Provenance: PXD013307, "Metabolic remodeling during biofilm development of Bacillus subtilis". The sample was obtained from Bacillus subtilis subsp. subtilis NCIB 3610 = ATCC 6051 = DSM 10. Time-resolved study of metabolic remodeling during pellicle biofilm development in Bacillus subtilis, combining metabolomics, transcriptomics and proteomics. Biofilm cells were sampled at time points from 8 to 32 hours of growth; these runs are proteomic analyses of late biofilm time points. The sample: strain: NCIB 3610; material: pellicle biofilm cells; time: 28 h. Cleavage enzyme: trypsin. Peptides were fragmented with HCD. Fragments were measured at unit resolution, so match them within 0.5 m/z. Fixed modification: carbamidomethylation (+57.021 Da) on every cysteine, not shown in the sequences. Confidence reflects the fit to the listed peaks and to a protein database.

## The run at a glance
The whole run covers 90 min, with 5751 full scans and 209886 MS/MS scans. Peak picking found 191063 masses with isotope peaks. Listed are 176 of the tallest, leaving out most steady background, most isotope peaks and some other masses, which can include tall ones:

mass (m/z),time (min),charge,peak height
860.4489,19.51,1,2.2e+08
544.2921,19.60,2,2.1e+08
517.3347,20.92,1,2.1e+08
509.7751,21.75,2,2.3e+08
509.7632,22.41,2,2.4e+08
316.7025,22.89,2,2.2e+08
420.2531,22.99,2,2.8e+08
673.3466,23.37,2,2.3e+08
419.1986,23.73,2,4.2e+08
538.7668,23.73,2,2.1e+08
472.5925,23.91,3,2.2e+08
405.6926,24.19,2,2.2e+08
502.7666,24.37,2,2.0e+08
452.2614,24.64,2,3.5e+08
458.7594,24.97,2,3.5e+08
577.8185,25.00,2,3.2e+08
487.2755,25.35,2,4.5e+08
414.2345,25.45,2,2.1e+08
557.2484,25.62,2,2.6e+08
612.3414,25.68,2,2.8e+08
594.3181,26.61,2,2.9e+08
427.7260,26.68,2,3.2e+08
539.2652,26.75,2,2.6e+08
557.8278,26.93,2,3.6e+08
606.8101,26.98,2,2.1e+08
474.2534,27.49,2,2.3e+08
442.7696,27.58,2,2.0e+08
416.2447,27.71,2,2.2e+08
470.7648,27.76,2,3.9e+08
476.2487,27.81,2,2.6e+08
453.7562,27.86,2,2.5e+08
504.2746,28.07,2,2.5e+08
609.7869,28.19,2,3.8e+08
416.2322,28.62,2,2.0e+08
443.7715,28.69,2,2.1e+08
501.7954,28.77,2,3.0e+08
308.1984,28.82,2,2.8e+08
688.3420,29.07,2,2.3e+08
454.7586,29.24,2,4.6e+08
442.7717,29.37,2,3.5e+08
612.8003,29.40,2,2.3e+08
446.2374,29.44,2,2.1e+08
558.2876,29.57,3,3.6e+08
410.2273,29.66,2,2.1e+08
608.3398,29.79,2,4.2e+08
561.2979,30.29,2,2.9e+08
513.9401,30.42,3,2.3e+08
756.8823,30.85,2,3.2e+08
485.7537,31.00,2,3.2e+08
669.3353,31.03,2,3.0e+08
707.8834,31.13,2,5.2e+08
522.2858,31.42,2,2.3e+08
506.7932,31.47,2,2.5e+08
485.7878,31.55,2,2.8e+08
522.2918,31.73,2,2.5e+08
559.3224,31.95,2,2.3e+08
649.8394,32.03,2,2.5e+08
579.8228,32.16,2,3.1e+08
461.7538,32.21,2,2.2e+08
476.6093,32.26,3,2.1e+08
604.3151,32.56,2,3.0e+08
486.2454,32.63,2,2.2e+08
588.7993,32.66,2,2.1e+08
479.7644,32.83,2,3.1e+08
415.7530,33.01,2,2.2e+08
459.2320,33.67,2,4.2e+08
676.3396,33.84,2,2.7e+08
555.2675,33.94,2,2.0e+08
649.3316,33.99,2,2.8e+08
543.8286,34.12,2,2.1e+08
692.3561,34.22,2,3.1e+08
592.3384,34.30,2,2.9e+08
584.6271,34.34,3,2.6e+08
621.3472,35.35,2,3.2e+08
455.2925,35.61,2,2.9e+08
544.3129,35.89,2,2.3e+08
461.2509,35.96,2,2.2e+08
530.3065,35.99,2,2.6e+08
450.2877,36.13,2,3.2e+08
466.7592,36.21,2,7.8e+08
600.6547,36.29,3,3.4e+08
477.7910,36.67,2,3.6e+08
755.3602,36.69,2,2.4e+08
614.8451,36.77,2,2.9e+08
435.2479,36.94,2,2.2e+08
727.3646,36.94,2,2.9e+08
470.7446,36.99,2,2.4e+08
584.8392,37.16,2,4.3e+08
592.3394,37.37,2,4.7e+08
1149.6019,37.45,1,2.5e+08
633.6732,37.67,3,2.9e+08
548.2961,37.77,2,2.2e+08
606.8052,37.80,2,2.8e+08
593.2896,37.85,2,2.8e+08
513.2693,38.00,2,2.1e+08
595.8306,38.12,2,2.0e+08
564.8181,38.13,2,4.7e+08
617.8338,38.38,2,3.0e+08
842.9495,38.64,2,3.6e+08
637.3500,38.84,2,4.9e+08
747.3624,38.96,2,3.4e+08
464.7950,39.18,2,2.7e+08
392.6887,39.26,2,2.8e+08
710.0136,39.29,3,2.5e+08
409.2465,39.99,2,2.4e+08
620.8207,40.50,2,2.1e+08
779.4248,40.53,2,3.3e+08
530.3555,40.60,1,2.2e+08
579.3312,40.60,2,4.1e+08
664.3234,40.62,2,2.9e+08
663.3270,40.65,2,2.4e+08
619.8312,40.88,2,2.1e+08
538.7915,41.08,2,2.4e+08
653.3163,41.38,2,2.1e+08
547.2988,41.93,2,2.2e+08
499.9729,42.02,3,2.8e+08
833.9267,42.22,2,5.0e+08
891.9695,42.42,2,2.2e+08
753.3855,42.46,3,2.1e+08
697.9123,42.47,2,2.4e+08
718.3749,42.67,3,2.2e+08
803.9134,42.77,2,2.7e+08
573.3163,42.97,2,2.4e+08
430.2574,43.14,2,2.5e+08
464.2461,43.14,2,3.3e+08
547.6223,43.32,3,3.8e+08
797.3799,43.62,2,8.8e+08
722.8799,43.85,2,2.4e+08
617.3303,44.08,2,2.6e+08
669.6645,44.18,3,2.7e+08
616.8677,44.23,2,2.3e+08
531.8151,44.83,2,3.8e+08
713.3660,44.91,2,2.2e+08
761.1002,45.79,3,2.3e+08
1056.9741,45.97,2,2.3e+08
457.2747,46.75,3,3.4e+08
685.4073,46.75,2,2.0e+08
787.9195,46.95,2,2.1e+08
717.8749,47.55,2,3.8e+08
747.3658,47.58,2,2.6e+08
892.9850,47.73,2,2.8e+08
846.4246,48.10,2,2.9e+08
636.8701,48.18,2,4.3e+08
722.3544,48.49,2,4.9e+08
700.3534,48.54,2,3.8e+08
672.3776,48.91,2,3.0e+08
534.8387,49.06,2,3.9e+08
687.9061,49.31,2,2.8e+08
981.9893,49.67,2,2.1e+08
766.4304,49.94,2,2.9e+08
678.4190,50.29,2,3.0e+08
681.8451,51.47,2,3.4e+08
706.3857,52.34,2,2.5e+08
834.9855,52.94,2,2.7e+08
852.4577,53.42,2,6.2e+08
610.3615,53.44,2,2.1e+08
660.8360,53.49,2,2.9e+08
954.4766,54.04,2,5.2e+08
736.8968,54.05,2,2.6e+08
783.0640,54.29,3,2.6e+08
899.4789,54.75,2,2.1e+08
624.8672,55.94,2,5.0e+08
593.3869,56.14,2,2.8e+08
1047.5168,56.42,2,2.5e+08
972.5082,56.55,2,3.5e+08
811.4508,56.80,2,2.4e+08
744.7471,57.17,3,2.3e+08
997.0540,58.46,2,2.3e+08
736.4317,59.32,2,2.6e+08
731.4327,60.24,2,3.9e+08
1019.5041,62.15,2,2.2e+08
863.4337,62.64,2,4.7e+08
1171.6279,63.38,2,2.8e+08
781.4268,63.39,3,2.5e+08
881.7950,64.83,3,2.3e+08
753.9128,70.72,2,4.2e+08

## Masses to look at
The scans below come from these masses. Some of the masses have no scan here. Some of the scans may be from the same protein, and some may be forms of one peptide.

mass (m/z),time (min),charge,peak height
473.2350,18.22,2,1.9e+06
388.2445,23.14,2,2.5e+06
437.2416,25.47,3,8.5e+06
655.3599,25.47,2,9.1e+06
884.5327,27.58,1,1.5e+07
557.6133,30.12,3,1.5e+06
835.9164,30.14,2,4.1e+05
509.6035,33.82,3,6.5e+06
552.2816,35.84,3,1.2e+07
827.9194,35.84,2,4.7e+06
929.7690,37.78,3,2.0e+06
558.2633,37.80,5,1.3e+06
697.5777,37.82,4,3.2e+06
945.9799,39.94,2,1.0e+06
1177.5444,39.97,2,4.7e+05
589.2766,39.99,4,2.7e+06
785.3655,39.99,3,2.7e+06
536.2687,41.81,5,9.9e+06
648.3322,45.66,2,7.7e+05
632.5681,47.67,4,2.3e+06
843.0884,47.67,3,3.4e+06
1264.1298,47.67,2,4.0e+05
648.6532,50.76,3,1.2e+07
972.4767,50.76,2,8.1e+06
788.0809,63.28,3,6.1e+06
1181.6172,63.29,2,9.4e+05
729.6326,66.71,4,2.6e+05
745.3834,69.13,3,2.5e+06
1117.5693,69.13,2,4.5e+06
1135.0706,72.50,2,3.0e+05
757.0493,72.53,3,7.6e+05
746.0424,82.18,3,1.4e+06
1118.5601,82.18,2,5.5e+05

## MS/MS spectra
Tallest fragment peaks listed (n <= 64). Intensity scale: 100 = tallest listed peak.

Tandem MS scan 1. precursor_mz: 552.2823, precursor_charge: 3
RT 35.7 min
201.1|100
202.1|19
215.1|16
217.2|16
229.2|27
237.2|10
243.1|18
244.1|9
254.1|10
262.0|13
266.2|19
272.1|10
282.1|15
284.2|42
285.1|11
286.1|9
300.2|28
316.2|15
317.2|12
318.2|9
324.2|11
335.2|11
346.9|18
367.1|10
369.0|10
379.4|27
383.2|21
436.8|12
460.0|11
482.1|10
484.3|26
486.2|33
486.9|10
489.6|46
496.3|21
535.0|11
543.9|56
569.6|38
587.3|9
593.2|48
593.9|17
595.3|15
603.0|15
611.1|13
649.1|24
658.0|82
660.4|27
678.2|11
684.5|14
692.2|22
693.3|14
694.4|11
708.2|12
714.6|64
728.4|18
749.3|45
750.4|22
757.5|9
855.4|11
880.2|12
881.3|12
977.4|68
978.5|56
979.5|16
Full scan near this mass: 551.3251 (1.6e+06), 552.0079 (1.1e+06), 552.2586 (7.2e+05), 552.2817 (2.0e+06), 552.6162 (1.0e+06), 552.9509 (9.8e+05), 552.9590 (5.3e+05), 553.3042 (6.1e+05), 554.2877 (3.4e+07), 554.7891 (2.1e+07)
Best candidate: SLDTTCPMGPVLVHK
Conf.: 99%
Fragment assignments: 201.1 [b2], 266.2 [y2-H2O], 284.2 [y2], 316.2 [b3], 346.9 [y6²⁺], 383.2 [y3], 482.1 [b9²⁺], 489.6 [y9²⁺], 496.3 [y4], 569.6 [y10²⁺], 595.3 [y5], 678.2 [b6], 749.3 [y7], 750.4 [y7 M+1], 977.4 [y9]

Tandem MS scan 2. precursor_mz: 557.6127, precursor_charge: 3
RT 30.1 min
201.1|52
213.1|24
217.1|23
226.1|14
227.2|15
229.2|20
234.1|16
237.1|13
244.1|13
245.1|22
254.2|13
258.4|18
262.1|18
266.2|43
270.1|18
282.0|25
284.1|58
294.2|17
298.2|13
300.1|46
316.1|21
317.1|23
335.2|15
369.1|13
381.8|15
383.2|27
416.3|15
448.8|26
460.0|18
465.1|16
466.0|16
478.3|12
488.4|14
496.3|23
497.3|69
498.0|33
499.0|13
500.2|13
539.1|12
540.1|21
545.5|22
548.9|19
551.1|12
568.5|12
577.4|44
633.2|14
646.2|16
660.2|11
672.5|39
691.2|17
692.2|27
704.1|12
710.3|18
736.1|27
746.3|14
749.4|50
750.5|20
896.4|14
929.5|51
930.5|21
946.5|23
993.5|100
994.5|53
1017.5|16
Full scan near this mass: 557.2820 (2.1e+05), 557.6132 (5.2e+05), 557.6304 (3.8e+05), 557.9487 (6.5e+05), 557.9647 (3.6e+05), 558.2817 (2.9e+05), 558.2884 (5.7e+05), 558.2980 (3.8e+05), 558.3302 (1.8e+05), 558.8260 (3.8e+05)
Against scan 1, this peptide measures about 15.99 Da heavier. Recurring here: that scan's b2, b3, y2, y3, y4 and y7. Shifted by that mass, divided by the ion's charge: scan 1's y9 to 993.5, y9²⁺ to 497.3, y10²⁺ to 577.4.
Best candidate: SLDTTCPM[+15.9949]GPVLVHK
Conf.: 99%
Fragment assignments: 201.1 [b2], 266.2 [y2-H2O], 284.1 [y2], 316.1 [b3], 383.2 [y3], 448.8 [y8²⁺], 478.3 [y4-H2O], 496.3 [y4], 497.3 [y9²⁺], 539.1 [b10²⁺], 577.4 [y10²⁺], 660.2 [b6-H2O], 736.1 [y13²⁺], 749.4 [y7], 750.5 [y7 M+1], 896.4 [y8], 993.5 [y9], 994.5 [y9 M+1]

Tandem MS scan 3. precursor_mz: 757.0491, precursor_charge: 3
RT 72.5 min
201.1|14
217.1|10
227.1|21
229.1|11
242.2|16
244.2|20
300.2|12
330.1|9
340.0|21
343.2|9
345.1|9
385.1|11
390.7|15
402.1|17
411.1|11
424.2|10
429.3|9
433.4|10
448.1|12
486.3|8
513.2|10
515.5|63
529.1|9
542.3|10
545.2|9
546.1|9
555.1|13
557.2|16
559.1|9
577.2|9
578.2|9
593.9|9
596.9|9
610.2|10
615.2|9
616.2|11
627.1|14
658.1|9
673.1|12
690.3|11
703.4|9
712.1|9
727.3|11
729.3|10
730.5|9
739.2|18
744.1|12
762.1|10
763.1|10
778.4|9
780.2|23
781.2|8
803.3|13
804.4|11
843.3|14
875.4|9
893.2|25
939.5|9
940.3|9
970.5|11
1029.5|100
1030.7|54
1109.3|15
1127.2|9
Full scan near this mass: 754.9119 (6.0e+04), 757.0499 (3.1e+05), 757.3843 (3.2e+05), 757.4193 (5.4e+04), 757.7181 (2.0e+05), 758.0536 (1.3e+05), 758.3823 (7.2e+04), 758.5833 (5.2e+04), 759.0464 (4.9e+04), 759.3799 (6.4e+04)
Best candidate: QSGSASDM[+15.9949]IFSIPELIETLSK
Conf.: 90%
Fragment assignments: 330.1 [y3-NH3], 402.1 [y7²⁺], 448.1 [y4], 515.5 [y9²⁺], 555.1 [b11-H2O²⁺], 577.2 [y5], 615.2 [y11²⁺], 690.3 [y6], 762.1 [b8-H2O], 780.2 [b8], 781.2 [b8 M+1], 803.3 [y7], 893.2 [b9], 1029.5 [y9], 1109.3 [b11-H2O]

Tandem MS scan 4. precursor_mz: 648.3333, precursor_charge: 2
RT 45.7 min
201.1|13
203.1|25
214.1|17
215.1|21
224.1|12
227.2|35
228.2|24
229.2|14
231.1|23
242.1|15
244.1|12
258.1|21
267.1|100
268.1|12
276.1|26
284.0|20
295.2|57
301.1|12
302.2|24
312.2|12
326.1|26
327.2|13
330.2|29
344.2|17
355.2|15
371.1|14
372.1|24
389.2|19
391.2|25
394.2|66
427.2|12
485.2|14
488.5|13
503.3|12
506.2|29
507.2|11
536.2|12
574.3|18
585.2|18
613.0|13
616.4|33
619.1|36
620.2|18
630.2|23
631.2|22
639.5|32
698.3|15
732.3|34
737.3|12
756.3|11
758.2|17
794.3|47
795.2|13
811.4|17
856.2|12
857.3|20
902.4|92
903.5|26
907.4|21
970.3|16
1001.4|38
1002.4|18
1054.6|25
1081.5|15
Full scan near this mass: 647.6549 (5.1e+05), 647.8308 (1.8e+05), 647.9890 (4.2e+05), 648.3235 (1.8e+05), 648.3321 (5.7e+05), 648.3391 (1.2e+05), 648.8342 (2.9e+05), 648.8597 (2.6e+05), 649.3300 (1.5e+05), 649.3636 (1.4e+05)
Best candidate: M[+15.9949]FVGLIIDDEK
Conf.: 99%
Fragment assignments: 258.1 [y2-H2O], 267.1 [a2], 276.1 [y2], 295.2 [b2], 391.2 [y3], 394.2 [b3], 506.2 [y4], 507.2 [y4 M+1], 619.1 [y5], 620.2 [y5 M+1], 639.5 [prec-H2O²⁺], 732.3 [y6], 902.4 [y8], 903.5 [y8 M+1], 1001.4 [y9]

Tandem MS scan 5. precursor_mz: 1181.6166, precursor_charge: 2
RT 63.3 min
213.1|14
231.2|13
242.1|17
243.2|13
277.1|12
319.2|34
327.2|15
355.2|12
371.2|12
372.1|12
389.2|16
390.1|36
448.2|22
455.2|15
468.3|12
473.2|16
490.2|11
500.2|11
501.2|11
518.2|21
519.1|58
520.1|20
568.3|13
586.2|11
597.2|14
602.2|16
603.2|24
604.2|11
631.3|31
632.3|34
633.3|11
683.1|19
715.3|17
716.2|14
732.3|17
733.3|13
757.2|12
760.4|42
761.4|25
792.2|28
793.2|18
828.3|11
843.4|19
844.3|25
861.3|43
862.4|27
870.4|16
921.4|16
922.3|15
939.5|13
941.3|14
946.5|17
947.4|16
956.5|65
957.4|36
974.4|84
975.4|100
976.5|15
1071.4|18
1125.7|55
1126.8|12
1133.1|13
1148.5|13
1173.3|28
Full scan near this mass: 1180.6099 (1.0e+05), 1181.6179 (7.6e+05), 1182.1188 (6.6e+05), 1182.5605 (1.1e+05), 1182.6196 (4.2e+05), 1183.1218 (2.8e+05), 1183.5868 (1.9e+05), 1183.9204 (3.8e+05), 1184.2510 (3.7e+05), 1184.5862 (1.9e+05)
Best candidate: KLFELETIPGSLIECIAEGDK
Conf.: 99%
Fragment assignments: 242.1 [b2], 319.2 [y3], 371.2 [b3-H2O], 389.2 [b3], 448.2 [y4], 490.2 [a4], 500.2 [b4-H2O], 518.2 [b4], 519.1 [y5], 520.1 [y5 M+1], 603.2 [a5], 631.3 [b5], 632.3 [y6], 633.3 [y6 M+1], 732.3 [a6], 760.4 [b6], 761.4 [b6 M+1], 792.2 [y7], 793.2 [y7 M+1], 843.4 [b7-H2O], 844.3 [b7-NH3], 861.3 [b7], 862.4 [b7 M+1], 921.4 [y8], 946.5 [a8], 956.5 [b8-H2O], 957.4 [b8-H2O M+1], 974.4 [b8], 1071.4 [b9]

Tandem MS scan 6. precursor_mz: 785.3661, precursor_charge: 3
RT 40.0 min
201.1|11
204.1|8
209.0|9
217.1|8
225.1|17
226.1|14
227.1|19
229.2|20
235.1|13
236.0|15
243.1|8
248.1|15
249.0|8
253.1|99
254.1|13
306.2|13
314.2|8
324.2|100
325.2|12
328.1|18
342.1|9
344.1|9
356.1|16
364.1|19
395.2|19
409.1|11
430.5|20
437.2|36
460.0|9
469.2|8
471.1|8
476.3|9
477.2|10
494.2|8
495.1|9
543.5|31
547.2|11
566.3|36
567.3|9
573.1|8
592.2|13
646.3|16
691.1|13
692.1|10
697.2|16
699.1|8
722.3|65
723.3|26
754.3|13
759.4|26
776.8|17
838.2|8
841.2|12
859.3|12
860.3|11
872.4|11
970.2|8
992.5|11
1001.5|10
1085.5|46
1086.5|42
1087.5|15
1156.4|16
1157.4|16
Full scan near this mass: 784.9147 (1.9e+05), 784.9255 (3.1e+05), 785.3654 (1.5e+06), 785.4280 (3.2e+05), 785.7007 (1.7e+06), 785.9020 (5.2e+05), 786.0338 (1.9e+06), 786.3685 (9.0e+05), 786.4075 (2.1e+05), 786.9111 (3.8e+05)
Best candidate: DHAIEMGSEADIPEHPMVFTK
Conf.: 99%
Fragment assignments: 225.1 [a2], 235.1 [b2-H2O], 248.1 [y2], 253.1 [b2], 324.2 [b3], 395.2 [y3], 430.5 [y7²⁺], 437.2 [b4], 476.3 [y4-H2O], 494.2 [y4], 543.5 [y9²⁺], 566.3 [b5], 567.3 [b5 M+1], 722.3 [y6], 723.3 [y6 M+1], 754.3 [b7], 859.3 [y7], 970.2 [b9], 1085.5 [y9], 1156.4 [b11]

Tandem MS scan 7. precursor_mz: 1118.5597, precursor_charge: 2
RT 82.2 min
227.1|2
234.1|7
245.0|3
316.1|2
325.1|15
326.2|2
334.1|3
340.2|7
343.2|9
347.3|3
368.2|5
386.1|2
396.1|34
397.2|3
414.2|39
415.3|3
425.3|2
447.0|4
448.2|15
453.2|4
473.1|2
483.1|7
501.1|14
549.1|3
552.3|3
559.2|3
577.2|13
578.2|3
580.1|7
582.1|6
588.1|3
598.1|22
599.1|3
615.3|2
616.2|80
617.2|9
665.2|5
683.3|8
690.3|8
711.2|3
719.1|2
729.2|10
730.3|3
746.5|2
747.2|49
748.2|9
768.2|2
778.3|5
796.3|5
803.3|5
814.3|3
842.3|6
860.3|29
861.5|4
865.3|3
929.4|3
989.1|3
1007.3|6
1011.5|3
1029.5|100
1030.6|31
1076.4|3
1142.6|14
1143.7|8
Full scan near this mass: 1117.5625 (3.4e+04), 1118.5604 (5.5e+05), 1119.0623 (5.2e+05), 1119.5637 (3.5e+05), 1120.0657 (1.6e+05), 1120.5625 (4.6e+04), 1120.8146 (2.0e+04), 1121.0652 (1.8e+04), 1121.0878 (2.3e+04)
Compared with scan 3, the neutral mass is about 33.02 Da lighter. Shared peaks include scan 3's y4, y5, y6, y7, y9 and y11²⁺. Moved by the same mass: that scan's b8 to 747.2, b9 to 860.3.
Best candidate: [-17.0265]-QSGSASDMIFSIPELIETLSK
Conf.: 99%
Fragment assignments: 234.1 [y2], 325.1 [b4-H2O], 343.2 [b4], 347.3 [y3], 386.1 [a5], 396.1 [b5-H2O], 414.2 [b5], 415.3 [b5 M+1], 448.2 [y4], 473.1 [a6], 483.1 [b6-H2O], 501.1 [b6], 559.2 [y5-H2O], 577.2 [y5], 578.2 [y5 M+1], 598.1 [b7-H2O], 615.3 [y11²⁺], 616.2 [b7], 617.2 [b7 M+1], 690.3 [y6], 729.2 [b8-H2O], 747.2 [b8], 748.2 [b8 M+1], 803.3 [y7], 842.3 [b9-H2O], 860.3 [b9], 861.5 [b9 M+1], 1007.3 [b10], 1011.5 [y9-H2O], 1029.5 [y9], 1030.6 [y9 M+1], 1076.4 [b11-H2O], 1142.6 [y10], 1143.7 [y10 M+1]

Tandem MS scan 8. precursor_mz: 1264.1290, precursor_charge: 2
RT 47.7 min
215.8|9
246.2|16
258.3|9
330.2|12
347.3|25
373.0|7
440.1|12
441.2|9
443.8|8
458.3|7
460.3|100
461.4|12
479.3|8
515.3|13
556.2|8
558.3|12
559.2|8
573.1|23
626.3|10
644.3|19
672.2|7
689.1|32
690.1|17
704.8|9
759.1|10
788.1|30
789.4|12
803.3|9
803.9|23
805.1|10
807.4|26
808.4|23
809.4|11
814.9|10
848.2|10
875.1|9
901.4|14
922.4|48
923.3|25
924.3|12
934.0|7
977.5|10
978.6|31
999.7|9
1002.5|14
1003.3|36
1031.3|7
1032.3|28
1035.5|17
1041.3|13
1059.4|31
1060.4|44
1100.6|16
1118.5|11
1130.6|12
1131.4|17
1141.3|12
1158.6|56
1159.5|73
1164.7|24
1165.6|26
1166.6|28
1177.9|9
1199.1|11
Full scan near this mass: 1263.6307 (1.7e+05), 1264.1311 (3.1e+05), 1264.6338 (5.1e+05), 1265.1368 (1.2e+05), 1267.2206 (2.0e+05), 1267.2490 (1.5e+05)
Best candidate: ISKEDAYDHVFGYTIVNDITAR
Conf.: 99%
Fragment assignments: 246.2 [y2], 330.2 [y3-NH3], 347.3 [y3], 458.3 [b4], 460.3 [y4], 461.4 [y4 M+1], 556.2 [b5-NH3], 558.3 [y5-NH3], 573.1 [b5], 626.3 [b6-H2O], 644.3 [b6], 672.2 [y6-NH3], 689.1 [y6], 690.1 [y6 M+1], 789.4 [b7-H2O], 807.4 [b7], 901.4 [y8], 922.4 [b8], 923.3 [b8 M+1], 1002.5 [y9], 1031.3 [a9], 1035.5 [y18²⁺], 1059.4 [b9], 1130.6 [a10], 1141.3 [b10-NH3], 1158.6 [b10], 1165.6 [y10]

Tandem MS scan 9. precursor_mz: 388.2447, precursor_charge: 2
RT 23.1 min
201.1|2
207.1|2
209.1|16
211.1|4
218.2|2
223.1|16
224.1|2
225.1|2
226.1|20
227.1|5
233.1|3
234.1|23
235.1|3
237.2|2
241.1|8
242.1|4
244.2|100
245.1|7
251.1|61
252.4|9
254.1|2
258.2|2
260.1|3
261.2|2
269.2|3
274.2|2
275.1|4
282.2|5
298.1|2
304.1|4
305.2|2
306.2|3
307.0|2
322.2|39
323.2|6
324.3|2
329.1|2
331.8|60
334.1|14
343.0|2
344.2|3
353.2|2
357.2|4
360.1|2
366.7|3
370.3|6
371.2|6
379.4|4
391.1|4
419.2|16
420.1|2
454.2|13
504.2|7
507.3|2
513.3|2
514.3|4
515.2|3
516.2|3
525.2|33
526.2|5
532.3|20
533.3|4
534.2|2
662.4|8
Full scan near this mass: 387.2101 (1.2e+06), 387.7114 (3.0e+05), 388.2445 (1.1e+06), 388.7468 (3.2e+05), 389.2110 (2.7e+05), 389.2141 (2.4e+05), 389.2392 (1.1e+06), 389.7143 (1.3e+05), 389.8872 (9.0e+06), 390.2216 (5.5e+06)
Best candidate: LHAPIPK
Conf.: 99%
Fragment assignments: 223.1 [a2], 226.1 [y2-H2O], 233.1 [b2-H2O], 234.1 [b2-NH3], 244.2 [y2], 251.1 [b2], 304.1 [b3-H2O], 322.2 [b3], 331.8 [y6²⁺], 357.2 [y3], 419.2 [b4], 420.1 [b4 M+1], 454.2 [y4], 514.3 [b5-H2O], 525.2 [y5], 526.2 [y5 M+1], 532.3 [b5], 533.3 [b5 M+1], 662.4 [y6]

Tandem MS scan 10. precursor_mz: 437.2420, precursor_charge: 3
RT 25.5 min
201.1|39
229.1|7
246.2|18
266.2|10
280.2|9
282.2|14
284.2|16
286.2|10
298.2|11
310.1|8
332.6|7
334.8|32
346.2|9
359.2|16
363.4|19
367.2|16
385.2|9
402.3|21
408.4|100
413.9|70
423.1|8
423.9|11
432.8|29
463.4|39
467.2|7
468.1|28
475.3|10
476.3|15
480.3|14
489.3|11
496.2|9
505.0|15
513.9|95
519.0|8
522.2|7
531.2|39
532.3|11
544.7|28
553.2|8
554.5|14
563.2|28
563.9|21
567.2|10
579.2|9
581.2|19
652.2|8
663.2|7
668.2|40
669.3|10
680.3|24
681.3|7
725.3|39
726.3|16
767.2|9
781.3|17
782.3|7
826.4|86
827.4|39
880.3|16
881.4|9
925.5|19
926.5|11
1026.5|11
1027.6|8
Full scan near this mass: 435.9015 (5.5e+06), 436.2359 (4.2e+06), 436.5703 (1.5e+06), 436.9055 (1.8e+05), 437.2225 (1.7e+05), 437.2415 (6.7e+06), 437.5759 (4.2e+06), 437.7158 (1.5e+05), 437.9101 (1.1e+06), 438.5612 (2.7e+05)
Best candidate: SPVTVTGHGDIVK
Conf.: 99%
Fragment assignments: 229.1 [y2-NH3], 246.2 [y2], 266.2 [y5²⁺ or b3-H2O], 284.2 [b6-H2O²⁺ or b3], 334.8 [y6²⁺], 359.2 [y3], 363.4 [y7²⁺], 367.2 [b4-H2O], 385.2 [b4], 408.4 [y12³⁺], 413.9 [y8²⁺], 463.4 [y9²⁺], 476.3 [b10²⁺], 513.9 [y10²⁺], 531.2 [y5], 532.3 [y5 M+1], 563.2 [y11²⁺], 567.2 [b6-H2O], 668.2 [y6], 669.3 [y6 M+1], 725.3 [y7], 726.3 [y7 M+1], 826.4 [y8], 827.4 [y8 M+1], 925.5 [y9], 926.5 [y9 M+1], 1026.5 [y10], 1027.6 [y10 M+1]

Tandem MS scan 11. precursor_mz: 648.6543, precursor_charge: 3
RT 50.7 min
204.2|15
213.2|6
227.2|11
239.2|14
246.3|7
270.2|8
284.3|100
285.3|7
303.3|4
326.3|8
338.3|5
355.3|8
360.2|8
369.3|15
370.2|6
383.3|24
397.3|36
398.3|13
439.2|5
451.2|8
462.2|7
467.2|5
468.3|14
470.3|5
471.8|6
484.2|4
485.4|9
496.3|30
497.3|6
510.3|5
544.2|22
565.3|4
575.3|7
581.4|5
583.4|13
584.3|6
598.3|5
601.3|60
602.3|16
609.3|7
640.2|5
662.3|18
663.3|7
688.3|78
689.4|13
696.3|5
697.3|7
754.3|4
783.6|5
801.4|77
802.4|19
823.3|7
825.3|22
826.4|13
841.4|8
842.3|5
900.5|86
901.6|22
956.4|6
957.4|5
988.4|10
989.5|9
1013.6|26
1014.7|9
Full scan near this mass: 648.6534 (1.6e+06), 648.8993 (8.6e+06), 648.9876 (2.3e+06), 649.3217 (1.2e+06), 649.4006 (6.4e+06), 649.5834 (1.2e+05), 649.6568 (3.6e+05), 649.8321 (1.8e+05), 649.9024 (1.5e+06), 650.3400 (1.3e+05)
Best candidate: KPNDELGSFMYSLSEVK
Conf.: 99%
Fragment assignments: 462.2 [y4], 575.3 [y5], 662.3 [y6], 663.3 [y6 M+1], 697.3 [b6], 754.3 [b7], 823.3 [b8-H2O], 825.3 [y7], 826.4 [y7 M+1], 841.4 [b8], 842.3 [b8 M+1], 956.4 [y8], 957.4 [y8 M+1], 988.4 [b9]

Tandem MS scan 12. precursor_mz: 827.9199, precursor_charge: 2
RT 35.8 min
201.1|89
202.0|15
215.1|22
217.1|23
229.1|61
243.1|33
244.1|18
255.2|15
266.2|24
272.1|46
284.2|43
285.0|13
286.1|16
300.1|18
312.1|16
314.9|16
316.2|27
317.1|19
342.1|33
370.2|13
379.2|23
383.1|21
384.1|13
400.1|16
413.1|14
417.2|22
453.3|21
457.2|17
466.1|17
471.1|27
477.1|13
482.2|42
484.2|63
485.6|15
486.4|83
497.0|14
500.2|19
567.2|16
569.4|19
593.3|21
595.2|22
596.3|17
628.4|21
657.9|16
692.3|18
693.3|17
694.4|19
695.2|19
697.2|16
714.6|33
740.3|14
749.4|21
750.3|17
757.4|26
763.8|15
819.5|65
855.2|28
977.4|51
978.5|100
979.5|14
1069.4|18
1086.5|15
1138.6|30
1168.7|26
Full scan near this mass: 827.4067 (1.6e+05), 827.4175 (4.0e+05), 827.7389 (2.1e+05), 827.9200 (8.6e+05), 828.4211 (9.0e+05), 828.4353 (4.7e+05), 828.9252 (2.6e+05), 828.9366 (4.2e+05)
Same neutral mass as scan 1, at another charge and at about the same time. Recurring here: that scan's b2, b3, y2, y3, y7, y9 and y10²⁺.
Best candidate: SLDTTCPMGPVLVHK
Conf.: 99%
Fragment assignments: 201.1 [b2], 266.2 [y2-H2O], 284.2 [y2], 316.2 [b3], 383.1 [y3], 417.2 [b4], 500.2 [b5-H2O], 569.4 [y10²⁺], 692.3 [y6], 749.4 [y7], 757.4 [b7-H2O], 977.4 [y9]

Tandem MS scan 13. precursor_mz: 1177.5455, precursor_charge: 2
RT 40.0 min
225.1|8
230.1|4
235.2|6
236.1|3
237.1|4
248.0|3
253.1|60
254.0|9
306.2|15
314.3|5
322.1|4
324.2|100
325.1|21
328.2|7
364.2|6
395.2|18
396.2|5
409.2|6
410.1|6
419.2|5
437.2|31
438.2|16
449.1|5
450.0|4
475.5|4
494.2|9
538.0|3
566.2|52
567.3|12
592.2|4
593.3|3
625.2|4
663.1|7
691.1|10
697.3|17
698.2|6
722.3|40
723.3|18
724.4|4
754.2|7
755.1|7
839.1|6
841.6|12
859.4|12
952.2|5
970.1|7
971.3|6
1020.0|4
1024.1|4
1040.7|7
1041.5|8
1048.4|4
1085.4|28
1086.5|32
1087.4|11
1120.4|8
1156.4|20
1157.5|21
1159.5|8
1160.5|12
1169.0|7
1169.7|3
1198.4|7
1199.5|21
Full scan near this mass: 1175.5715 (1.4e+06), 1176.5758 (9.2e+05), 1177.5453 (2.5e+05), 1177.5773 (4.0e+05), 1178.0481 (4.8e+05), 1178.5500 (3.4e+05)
The same neutral mass as scan 6, at another charge and at about the same time. The peaks in common include that scan's b7, b11, y2, y3, y4, y6, y7 and y9.
Best candidate: DHAIEMGSEADIPEHPMVFTK
Conf.: 99%
Fragment assignments: 225.1 [a2], 230.1 [y2-H2O], 235.2 [b2-H2O], 248.0 [y2], 253.1 [b2], 306.2 [b3-H2O], 324.2 [b3], 395.2 [y3], 396.2 [y3 M+1], 409.2 [a4], 419.2 [b4-H2O], 437.2 [b4], 494.2 [y4], 566.2 [b5], 567.3 [b5 M+1], 625.2 [y5], 697.3 [b6], 698.2 [b6 M+1], 722.3 [y6], 723.3 [y6 M+1], 754.2 [b7], 859.4 [y7], 1041.5 [b10], 1085.4 [y9], 1156.4 [b11]

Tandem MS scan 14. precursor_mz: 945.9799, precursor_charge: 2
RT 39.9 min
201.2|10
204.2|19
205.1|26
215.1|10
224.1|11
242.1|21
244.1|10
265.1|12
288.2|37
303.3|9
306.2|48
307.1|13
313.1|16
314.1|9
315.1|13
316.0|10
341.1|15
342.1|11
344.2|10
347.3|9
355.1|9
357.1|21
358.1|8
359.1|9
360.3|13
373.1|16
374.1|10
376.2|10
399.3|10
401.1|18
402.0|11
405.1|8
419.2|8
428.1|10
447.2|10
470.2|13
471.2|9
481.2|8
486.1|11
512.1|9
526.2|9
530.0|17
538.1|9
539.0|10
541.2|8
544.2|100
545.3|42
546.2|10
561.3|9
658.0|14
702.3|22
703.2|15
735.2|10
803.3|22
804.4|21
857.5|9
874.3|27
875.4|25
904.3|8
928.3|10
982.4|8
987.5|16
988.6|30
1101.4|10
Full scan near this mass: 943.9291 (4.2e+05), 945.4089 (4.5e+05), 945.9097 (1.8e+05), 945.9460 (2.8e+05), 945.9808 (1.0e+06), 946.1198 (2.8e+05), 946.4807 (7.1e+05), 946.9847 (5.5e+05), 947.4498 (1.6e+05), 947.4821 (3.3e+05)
Best candidate: GM[+15.9949]TLEAGDIIATGTPSGVGK
Conf.: 99%
Fragment assignments: 204.2 [y2], 205.1 [b2], 288.2 [b3-H2O], 303.3 [y3], 306.2 [b3], 360.3 [y4], 401.1 [b4-H2O], 419.2 [b4], 447.2 [y5], 526.2 [y6-H2O], 544.2 [y6], 545.3 [y6 M+1], 702.3 [y8], 803.3 [y9], 874.3 [y10], 904.3 [b9], 987.5 [y11]

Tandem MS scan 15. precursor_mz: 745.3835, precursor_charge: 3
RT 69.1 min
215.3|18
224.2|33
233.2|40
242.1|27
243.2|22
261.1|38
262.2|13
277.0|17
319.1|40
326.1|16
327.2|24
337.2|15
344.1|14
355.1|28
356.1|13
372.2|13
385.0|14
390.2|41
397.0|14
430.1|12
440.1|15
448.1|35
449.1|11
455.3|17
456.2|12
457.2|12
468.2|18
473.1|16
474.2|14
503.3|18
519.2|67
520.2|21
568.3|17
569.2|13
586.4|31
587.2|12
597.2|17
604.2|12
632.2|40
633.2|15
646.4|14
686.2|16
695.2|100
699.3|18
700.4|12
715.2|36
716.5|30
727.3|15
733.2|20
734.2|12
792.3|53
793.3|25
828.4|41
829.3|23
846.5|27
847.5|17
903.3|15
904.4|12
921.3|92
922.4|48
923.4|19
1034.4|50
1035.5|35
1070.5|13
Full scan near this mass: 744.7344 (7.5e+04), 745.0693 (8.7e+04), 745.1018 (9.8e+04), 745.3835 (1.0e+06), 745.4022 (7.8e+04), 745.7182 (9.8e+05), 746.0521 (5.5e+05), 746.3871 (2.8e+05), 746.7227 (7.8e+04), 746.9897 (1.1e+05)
Relative to scan 5, this peptide measures about 128.09 Da lighter. The peaks in common include that scan's y3, y4, y5, y7 and y8. Shifted by that mass: that scan's b3 to 261.1 (b2 here), b4 to 390.2 (b3 here), b5 to 503.3 (b4 here), b7 to 733.2 (b6 here), b8 to 846.5 (b7 here).
Best candidate: LFELETIPGSLIECIAEGDK
Conf.: 99%
Fragment assignments: 233.2 [a2], 261.1 [b2], 319.1 [y3], 390.2 [b3], 430.1 [y4-H2O], 448.1 [y4], 449.1 [y4 M+1], 503.3 [b4], 519.2 [y5], 520.2 [y5 M+1], 604.2 [a5], 632.2 [y6 or b5], 646.4 [y12²⁺], 695.2 [y13²⁺], 733.2 [b6], 734.2 [b6 M+1], 792.3 [y7], 793.3 [y7 M+1], 828.4 [b7-H2O], 829.3 [b7-H2O M+1], 846.5 [b7], 847.5 [b7 M+1], 903.3 [y8-H2O], 921.3 [y8], 922.4 [y8 M+1], 1034.4 [y9], 1035.5 [y9 M+1]

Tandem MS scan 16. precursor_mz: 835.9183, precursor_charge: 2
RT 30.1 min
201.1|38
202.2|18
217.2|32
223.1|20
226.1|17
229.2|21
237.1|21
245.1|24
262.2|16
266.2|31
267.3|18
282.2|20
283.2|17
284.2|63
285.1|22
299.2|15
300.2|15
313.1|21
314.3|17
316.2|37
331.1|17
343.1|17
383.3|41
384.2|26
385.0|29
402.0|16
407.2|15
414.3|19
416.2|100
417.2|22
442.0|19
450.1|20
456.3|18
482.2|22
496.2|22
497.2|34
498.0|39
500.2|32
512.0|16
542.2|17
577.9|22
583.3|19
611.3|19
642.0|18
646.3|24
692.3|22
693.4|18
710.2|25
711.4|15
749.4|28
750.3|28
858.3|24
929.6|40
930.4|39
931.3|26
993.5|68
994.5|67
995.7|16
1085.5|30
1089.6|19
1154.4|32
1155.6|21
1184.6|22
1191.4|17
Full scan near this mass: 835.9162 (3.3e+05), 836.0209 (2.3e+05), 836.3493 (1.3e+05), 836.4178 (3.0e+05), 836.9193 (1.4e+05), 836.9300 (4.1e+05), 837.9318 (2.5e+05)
The same neutral mass as scan 2, in a different charge state and at about the same time. The peaks in common include scan 2's b2, b3, y2, y3, y4, y7, y9 and y9²⁺.
Best candidate: SLDTTCPM[+15.9949]GPVLVHK
Conf.: 99%
Fragment assignments: 201.1 [b2], 266.2 [y2-H2O], 284.2 [y2], 316.2 [b3], 383.3 [y3], 496.2 [y4], 497.2 [y9²⁺], 500.2 [b5-H2O], 692.3 [y6], 749.4 [y7], 993.5 [y9]

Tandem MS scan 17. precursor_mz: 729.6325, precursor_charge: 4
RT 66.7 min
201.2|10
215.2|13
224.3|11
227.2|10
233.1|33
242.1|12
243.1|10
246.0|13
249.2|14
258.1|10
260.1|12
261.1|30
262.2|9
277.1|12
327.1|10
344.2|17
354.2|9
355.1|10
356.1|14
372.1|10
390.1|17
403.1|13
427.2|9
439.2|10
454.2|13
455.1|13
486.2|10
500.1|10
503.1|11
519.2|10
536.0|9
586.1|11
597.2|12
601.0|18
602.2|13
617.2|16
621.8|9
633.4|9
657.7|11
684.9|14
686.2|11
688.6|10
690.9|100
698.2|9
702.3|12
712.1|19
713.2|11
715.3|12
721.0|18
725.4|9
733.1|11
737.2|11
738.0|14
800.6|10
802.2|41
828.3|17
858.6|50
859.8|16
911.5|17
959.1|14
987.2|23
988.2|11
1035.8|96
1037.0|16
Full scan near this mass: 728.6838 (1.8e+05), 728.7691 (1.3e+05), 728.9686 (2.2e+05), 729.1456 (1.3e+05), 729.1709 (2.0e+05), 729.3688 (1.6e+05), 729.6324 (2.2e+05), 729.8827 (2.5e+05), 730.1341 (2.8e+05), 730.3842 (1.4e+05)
Relative to scan 15, this peptide measures about 681.37 Da heavier. Recurring here: that scan's b2, b3 and b4. Shifted by that mass, divided by the ion's charge: scan 15's y13²⁺ to 1035.8 (y19²⁺ here).
Best candidate: LFELETIPGSLIECIAEGDKFVAHAR
Conf.: 99%
Fragment assignments: 233.1 [a2], 246.0 [y2], 261.1 [b2], 372.1 [b3-H2O], 390.1 [b3], 454.2 [y4], 503.1 [b4], 690.9 [y19³⁺], 715.3 [b6-H2O], 737.2 [y13²⁺], 802.2 [y14²⁺ or b14²⁺], 828.3 [y7], 858.6 [b15²⁺ or y15²⁺], 987.2 [y18²⁺ or b18²⁺], 1035.8 [y19²⁺]

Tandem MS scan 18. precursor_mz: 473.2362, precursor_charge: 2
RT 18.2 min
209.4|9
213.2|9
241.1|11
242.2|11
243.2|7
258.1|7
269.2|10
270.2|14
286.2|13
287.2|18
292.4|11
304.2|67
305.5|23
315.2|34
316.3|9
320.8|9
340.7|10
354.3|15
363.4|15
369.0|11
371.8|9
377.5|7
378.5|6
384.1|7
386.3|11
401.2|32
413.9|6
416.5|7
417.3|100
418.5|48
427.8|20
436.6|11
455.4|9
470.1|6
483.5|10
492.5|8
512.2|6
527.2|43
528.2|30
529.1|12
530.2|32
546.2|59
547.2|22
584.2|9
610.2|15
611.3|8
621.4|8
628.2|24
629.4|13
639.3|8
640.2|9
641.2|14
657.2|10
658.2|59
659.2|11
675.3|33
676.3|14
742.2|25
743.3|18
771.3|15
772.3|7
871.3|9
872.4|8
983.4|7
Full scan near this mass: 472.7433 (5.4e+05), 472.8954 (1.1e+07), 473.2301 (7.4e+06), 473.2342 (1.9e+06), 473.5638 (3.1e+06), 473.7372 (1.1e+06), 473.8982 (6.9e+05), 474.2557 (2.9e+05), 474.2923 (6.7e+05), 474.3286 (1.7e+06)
Best candidate: SSIQEPER
Conf.: 99%
Fragment assignments: 304.2 [y2], 384.1 [y3-NH3], 386.3 [y6²⁺], 401.2 [y3], 512.2 [y4-H2O], 527.2 [b5-H2O], 530.2 [y4], 640.2 [y5-H2O], 658.2 [y5], 659.2 [y5 M+1], 771.3 [y6 or b7]

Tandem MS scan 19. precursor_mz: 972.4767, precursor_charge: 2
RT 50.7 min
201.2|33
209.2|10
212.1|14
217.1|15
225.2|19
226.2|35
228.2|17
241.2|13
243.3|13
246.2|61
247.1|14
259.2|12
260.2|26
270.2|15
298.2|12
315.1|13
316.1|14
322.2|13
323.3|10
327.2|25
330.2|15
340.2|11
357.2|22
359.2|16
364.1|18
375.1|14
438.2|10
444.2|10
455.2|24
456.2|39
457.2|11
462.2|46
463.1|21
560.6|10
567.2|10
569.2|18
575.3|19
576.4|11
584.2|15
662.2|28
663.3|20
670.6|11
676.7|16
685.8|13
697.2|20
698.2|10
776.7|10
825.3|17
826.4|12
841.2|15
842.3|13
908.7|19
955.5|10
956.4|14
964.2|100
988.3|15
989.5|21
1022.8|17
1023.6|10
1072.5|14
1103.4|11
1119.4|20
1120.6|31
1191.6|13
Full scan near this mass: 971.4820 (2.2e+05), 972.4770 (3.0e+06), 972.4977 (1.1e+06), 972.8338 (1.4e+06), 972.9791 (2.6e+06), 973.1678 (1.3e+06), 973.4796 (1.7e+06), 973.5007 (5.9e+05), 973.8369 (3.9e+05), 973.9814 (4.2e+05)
The same neutral mass as scan 11, at another charge and at about the same time. The peaks in common include that scan's b6, b9, y4, y5, y6, y7 and y8.
Best candidate: KPNDELGSFMYSLSEVK
Conf.: 99%
Fragment assignments: 226.2 [b2], 246.2 [y2], 322.2 [b3-H2O], 340.2 [b3], 375.1 [y3], 438.2 [b4-NH3], 444.2 [y4-H2O], 455.2 [b4], 462.2 [y4], 567.2 [b5-NH3], 575.3 [y5], 584.2 [b5], 662.2 [y6], 697.2 [b6], 698.2 [b6 M+1], 825.3 [y7], 956.4 [y8], 964.2 [prec-NH3²⁺], 988.3 [b9], 1103.4 [y9], 1119.4 [b10]

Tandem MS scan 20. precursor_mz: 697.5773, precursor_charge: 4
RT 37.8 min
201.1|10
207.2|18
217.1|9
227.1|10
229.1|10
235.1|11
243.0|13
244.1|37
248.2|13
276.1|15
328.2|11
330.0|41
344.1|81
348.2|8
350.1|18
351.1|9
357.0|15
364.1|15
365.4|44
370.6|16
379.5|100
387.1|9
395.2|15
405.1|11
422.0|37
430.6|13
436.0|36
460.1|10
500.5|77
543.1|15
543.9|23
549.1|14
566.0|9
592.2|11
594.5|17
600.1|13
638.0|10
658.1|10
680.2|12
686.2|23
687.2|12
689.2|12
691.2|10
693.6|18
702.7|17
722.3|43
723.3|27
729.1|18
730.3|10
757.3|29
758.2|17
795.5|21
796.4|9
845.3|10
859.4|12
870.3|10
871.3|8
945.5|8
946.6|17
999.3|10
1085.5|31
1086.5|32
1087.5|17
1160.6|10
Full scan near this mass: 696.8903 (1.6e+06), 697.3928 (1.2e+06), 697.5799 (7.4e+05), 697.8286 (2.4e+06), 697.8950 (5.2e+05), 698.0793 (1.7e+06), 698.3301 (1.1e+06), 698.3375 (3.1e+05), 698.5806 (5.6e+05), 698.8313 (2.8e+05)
Against scan 6, the neutral mass is about 433.20 Da heavier. The peaks in common include scan 6's y2, y3, y6, y7 and y9. Shifted by that mass: that scan's b2 to 686.2 (b5 here), b4 to 870.3 (b7 here), b5 to 999.3 (b8 here).
Best candidate: NYRDHAIEMGSEADIPEHPMVFTK
Conf.: 99%
Fragment assignments: 248.2 [y2], 344.1 [b5²⁺], 379.5 [b6²⁺], 395.2 [y3], 436.0 [b7²⁺], 500.5 [b8²⁺], 549.1 [b4], 566.0 [b9²⁺], 594.5 [b10²⁺], 686.2 [b5], 687.2 [b5 M+1], 702.7 [b12²⁺], 722.3 [y6], 757.3 [b6 or y13²⁺], 795.5 [b14²⁺], 859.4 [y7], 870.3 [b7], 999.3 [b8], 1085.5 [y9]

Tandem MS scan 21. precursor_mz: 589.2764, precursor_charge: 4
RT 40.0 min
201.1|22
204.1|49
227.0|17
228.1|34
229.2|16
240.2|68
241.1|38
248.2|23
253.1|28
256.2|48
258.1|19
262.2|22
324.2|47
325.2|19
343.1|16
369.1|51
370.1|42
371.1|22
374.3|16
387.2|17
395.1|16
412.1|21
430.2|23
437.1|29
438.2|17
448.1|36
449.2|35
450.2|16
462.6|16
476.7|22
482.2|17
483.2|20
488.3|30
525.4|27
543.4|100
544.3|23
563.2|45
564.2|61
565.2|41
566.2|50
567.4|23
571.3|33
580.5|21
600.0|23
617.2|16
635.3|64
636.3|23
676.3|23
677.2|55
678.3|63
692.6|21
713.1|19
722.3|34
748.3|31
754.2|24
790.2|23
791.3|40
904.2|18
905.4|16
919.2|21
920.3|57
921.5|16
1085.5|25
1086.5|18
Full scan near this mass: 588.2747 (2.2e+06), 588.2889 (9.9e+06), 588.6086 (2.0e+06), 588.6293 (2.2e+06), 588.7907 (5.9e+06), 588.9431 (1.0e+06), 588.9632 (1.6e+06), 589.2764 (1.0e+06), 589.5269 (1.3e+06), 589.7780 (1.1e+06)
Same neutral mass as scan 6, in a different charge state and at about the same time. Shared peaks include that scan's b5, b7, y2, y3, y6, y7²⁺, y9 and y9²⁺.
Best candidate: DHAIEMGSEADIPEHPMVFTK
Conf.: 99%
Fragment assignments: 248.2 [y2], 253.1 [b2], 324.2 [b3], 395.1 [y3], 430.2 [y7²⁺], 437.1 [b4], 543.4 [y9²⁺], 566.2 [b5], 600.0 [y10²⁺], 635.3 [b12²⁺], 722.3 [y6], 748.3 [b14²⁺], 754.2 [b7], 1085.5 [y9], 1086.5 [y9 M+1]

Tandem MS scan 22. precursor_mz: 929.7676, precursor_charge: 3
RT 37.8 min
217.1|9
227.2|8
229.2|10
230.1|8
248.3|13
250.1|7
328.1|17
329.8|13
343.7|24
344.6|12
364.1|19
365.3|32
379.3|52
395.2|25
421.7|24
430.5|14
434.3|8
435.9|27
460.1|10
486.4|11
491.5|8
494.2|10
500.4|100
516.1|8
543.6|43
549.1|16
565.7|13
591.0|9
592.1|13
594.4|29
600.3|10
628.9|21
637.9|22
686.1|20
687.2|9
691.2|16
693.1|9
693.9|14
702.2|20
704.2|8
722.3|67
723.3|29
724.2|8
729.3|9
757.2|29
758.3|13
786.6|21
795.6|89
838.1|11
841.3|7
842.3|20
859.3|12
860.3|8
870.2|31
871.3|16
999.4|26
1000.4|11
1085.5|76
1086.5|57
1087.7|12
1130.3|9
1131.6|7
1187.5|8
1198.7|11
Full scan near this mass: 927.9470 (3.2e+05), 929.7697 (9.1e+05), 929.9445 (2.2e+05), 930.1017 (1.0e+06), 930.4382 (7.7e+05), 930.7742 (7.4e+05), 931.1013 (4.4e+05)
Same neutral mass as scan 20, in a different charge state and at about the same time. The peaks in common include scan 20's b9²⁺, b10²⁺, b12²⁺, b14²⁺, y3, y6, y7 and y9.
Best candidate: NYRDHAIEMGSEADIPEHPMVFTK
Conf.: 99%
Fragment assignments: 250.1 [a2], 343.7 [b5²⁺], 379.3 [b6²⁺], 395.2 [y3], 434.3 [b3], 435.9 [b7²⁺], 494.2 [y4], 500.4 [b8²⁺], 549.1 [b4], 565.7 [b9²⁺], 594.4 [b10²⁺], 686.1 [b5], 687.2 [b5 M+1], 693.1 [y12²⁺ or b12-H2O²⁺], 702.2 [b12²⁺], 722.3 [y6], 723.3 [y6 M+1], 757.2 [b6 or y13²⁺], 795.6 [b14²⁺], 841.3 [y7-H2O], 859.3 [y7], 860.3 [y7 M+1], 870.2 [b7], 871.3 [b7 M+1], 999.4 [b8], 1000.4 [b8 M+1], 1085.5 [y9], 1086.5 [y9 M+1], 1130.3 [b9], 1187.5 [b10], 1198.7 [y10]

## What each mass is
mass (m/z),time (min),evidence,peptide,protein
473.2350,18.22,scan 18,SSIQEPER,yisK
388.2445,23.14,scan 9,LHAPIPK,yisK
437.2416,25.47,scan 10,SPVTVTGHGDIVK,yisK
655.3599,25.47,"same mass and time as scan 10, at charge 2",SPVTVTGHGDIVK,yisK
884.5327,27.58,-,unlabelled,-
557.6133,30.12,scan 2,SLDTTCPM[+15.9949]GPVLVHK,yisK
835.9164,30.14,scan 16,SLDTTCPM[+15.9949]GPVLVHK,yisK
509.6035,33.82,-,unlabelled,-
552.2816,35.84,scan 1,SLDTTCPMGPVLVHK,yisK
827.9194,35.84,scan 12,SLDTTCPMGPVLVHK,yisK
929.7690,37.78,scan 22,NYRDHAIEMGSEADIPEHPMVFTK,yisK
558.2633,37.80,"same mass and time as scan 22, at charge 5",NYRDHAIEMGSEADIPEHPMVFTK,yisK
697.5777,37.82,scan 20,NYRDHAIEMGSEADIPEHPMVFTK,yisK
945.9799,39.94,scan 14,GM[+15.9949]TLEAGDIIATGTPSGVGK,yisK
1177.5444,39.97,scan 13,DHAIEMGSEADIPEHPMVFTK,yisK
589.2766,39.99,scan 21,DHAIEMGSEADIPEHPMVFTK,yisK
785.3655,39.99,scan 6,DHAIEMGSEADIPEHPMVFTK,yisK
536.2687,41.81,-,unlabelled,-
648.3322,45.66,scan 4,M[+15.9949]FVGLIIDDEK,yisK
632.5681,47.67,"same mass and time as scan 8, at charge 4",ISKEDAYDHVFGYTIVNDITAR,yisK
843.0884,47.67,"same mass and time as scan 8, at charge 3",ISKEDAYDHVFGYTIVNDITAR,yisK
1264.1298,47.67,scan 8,ISKEDAYDHVFGYTIVNDITAR,yisK
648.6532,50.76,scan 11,KPNDELGSFMYSLSEVK,yisK
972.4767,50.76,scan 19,KPNDELGSFMYSLSEVK,yisK
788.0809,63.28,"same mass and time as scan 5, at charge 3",KLFELETIPGSLIECIAEGDK,yisK
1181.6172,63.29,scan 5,KLFELETIPGSLIECIAEGDK,yisK
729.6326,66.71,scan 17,LFELETIPGSLIECIAEGDKFVAHAR,yisK
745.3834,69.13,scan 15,LFELETIPGSLIECIAEGDK,yisK
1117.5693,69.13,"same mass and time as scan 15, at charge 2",LFELETIPGSLIECIAEGDK,yisK
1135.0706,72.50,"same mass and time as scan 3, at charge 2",QSGSASDM[+15.9949]IFSIPELIETLSK,yisK
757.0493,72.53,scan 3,QSGSASDM[+15.9949]IFSIPELIETLSK,yisK
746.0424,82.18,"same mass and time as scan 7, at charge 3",[-17.0265]-QSGSASDMIFSIPELIETLSK,yisK
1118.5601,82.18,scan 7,[-17.0265]-QSGSASDMIFSIPELIETLSK,yisK

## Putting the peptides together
- Scans 1, 2, 3, 4, 5, 6, 7, 8, 9, 10, 11, 12, 13, 14, 15, 16, 17, 18, 19, 20, 21 and 22: 14 peptides of Oxaloacetate tautomerase YisK (yisK, O06724). These scans cover residues 12-22, 32-58, 66-89, 100-136, 162-183, 197-219 and 232-272 of its 301 residues.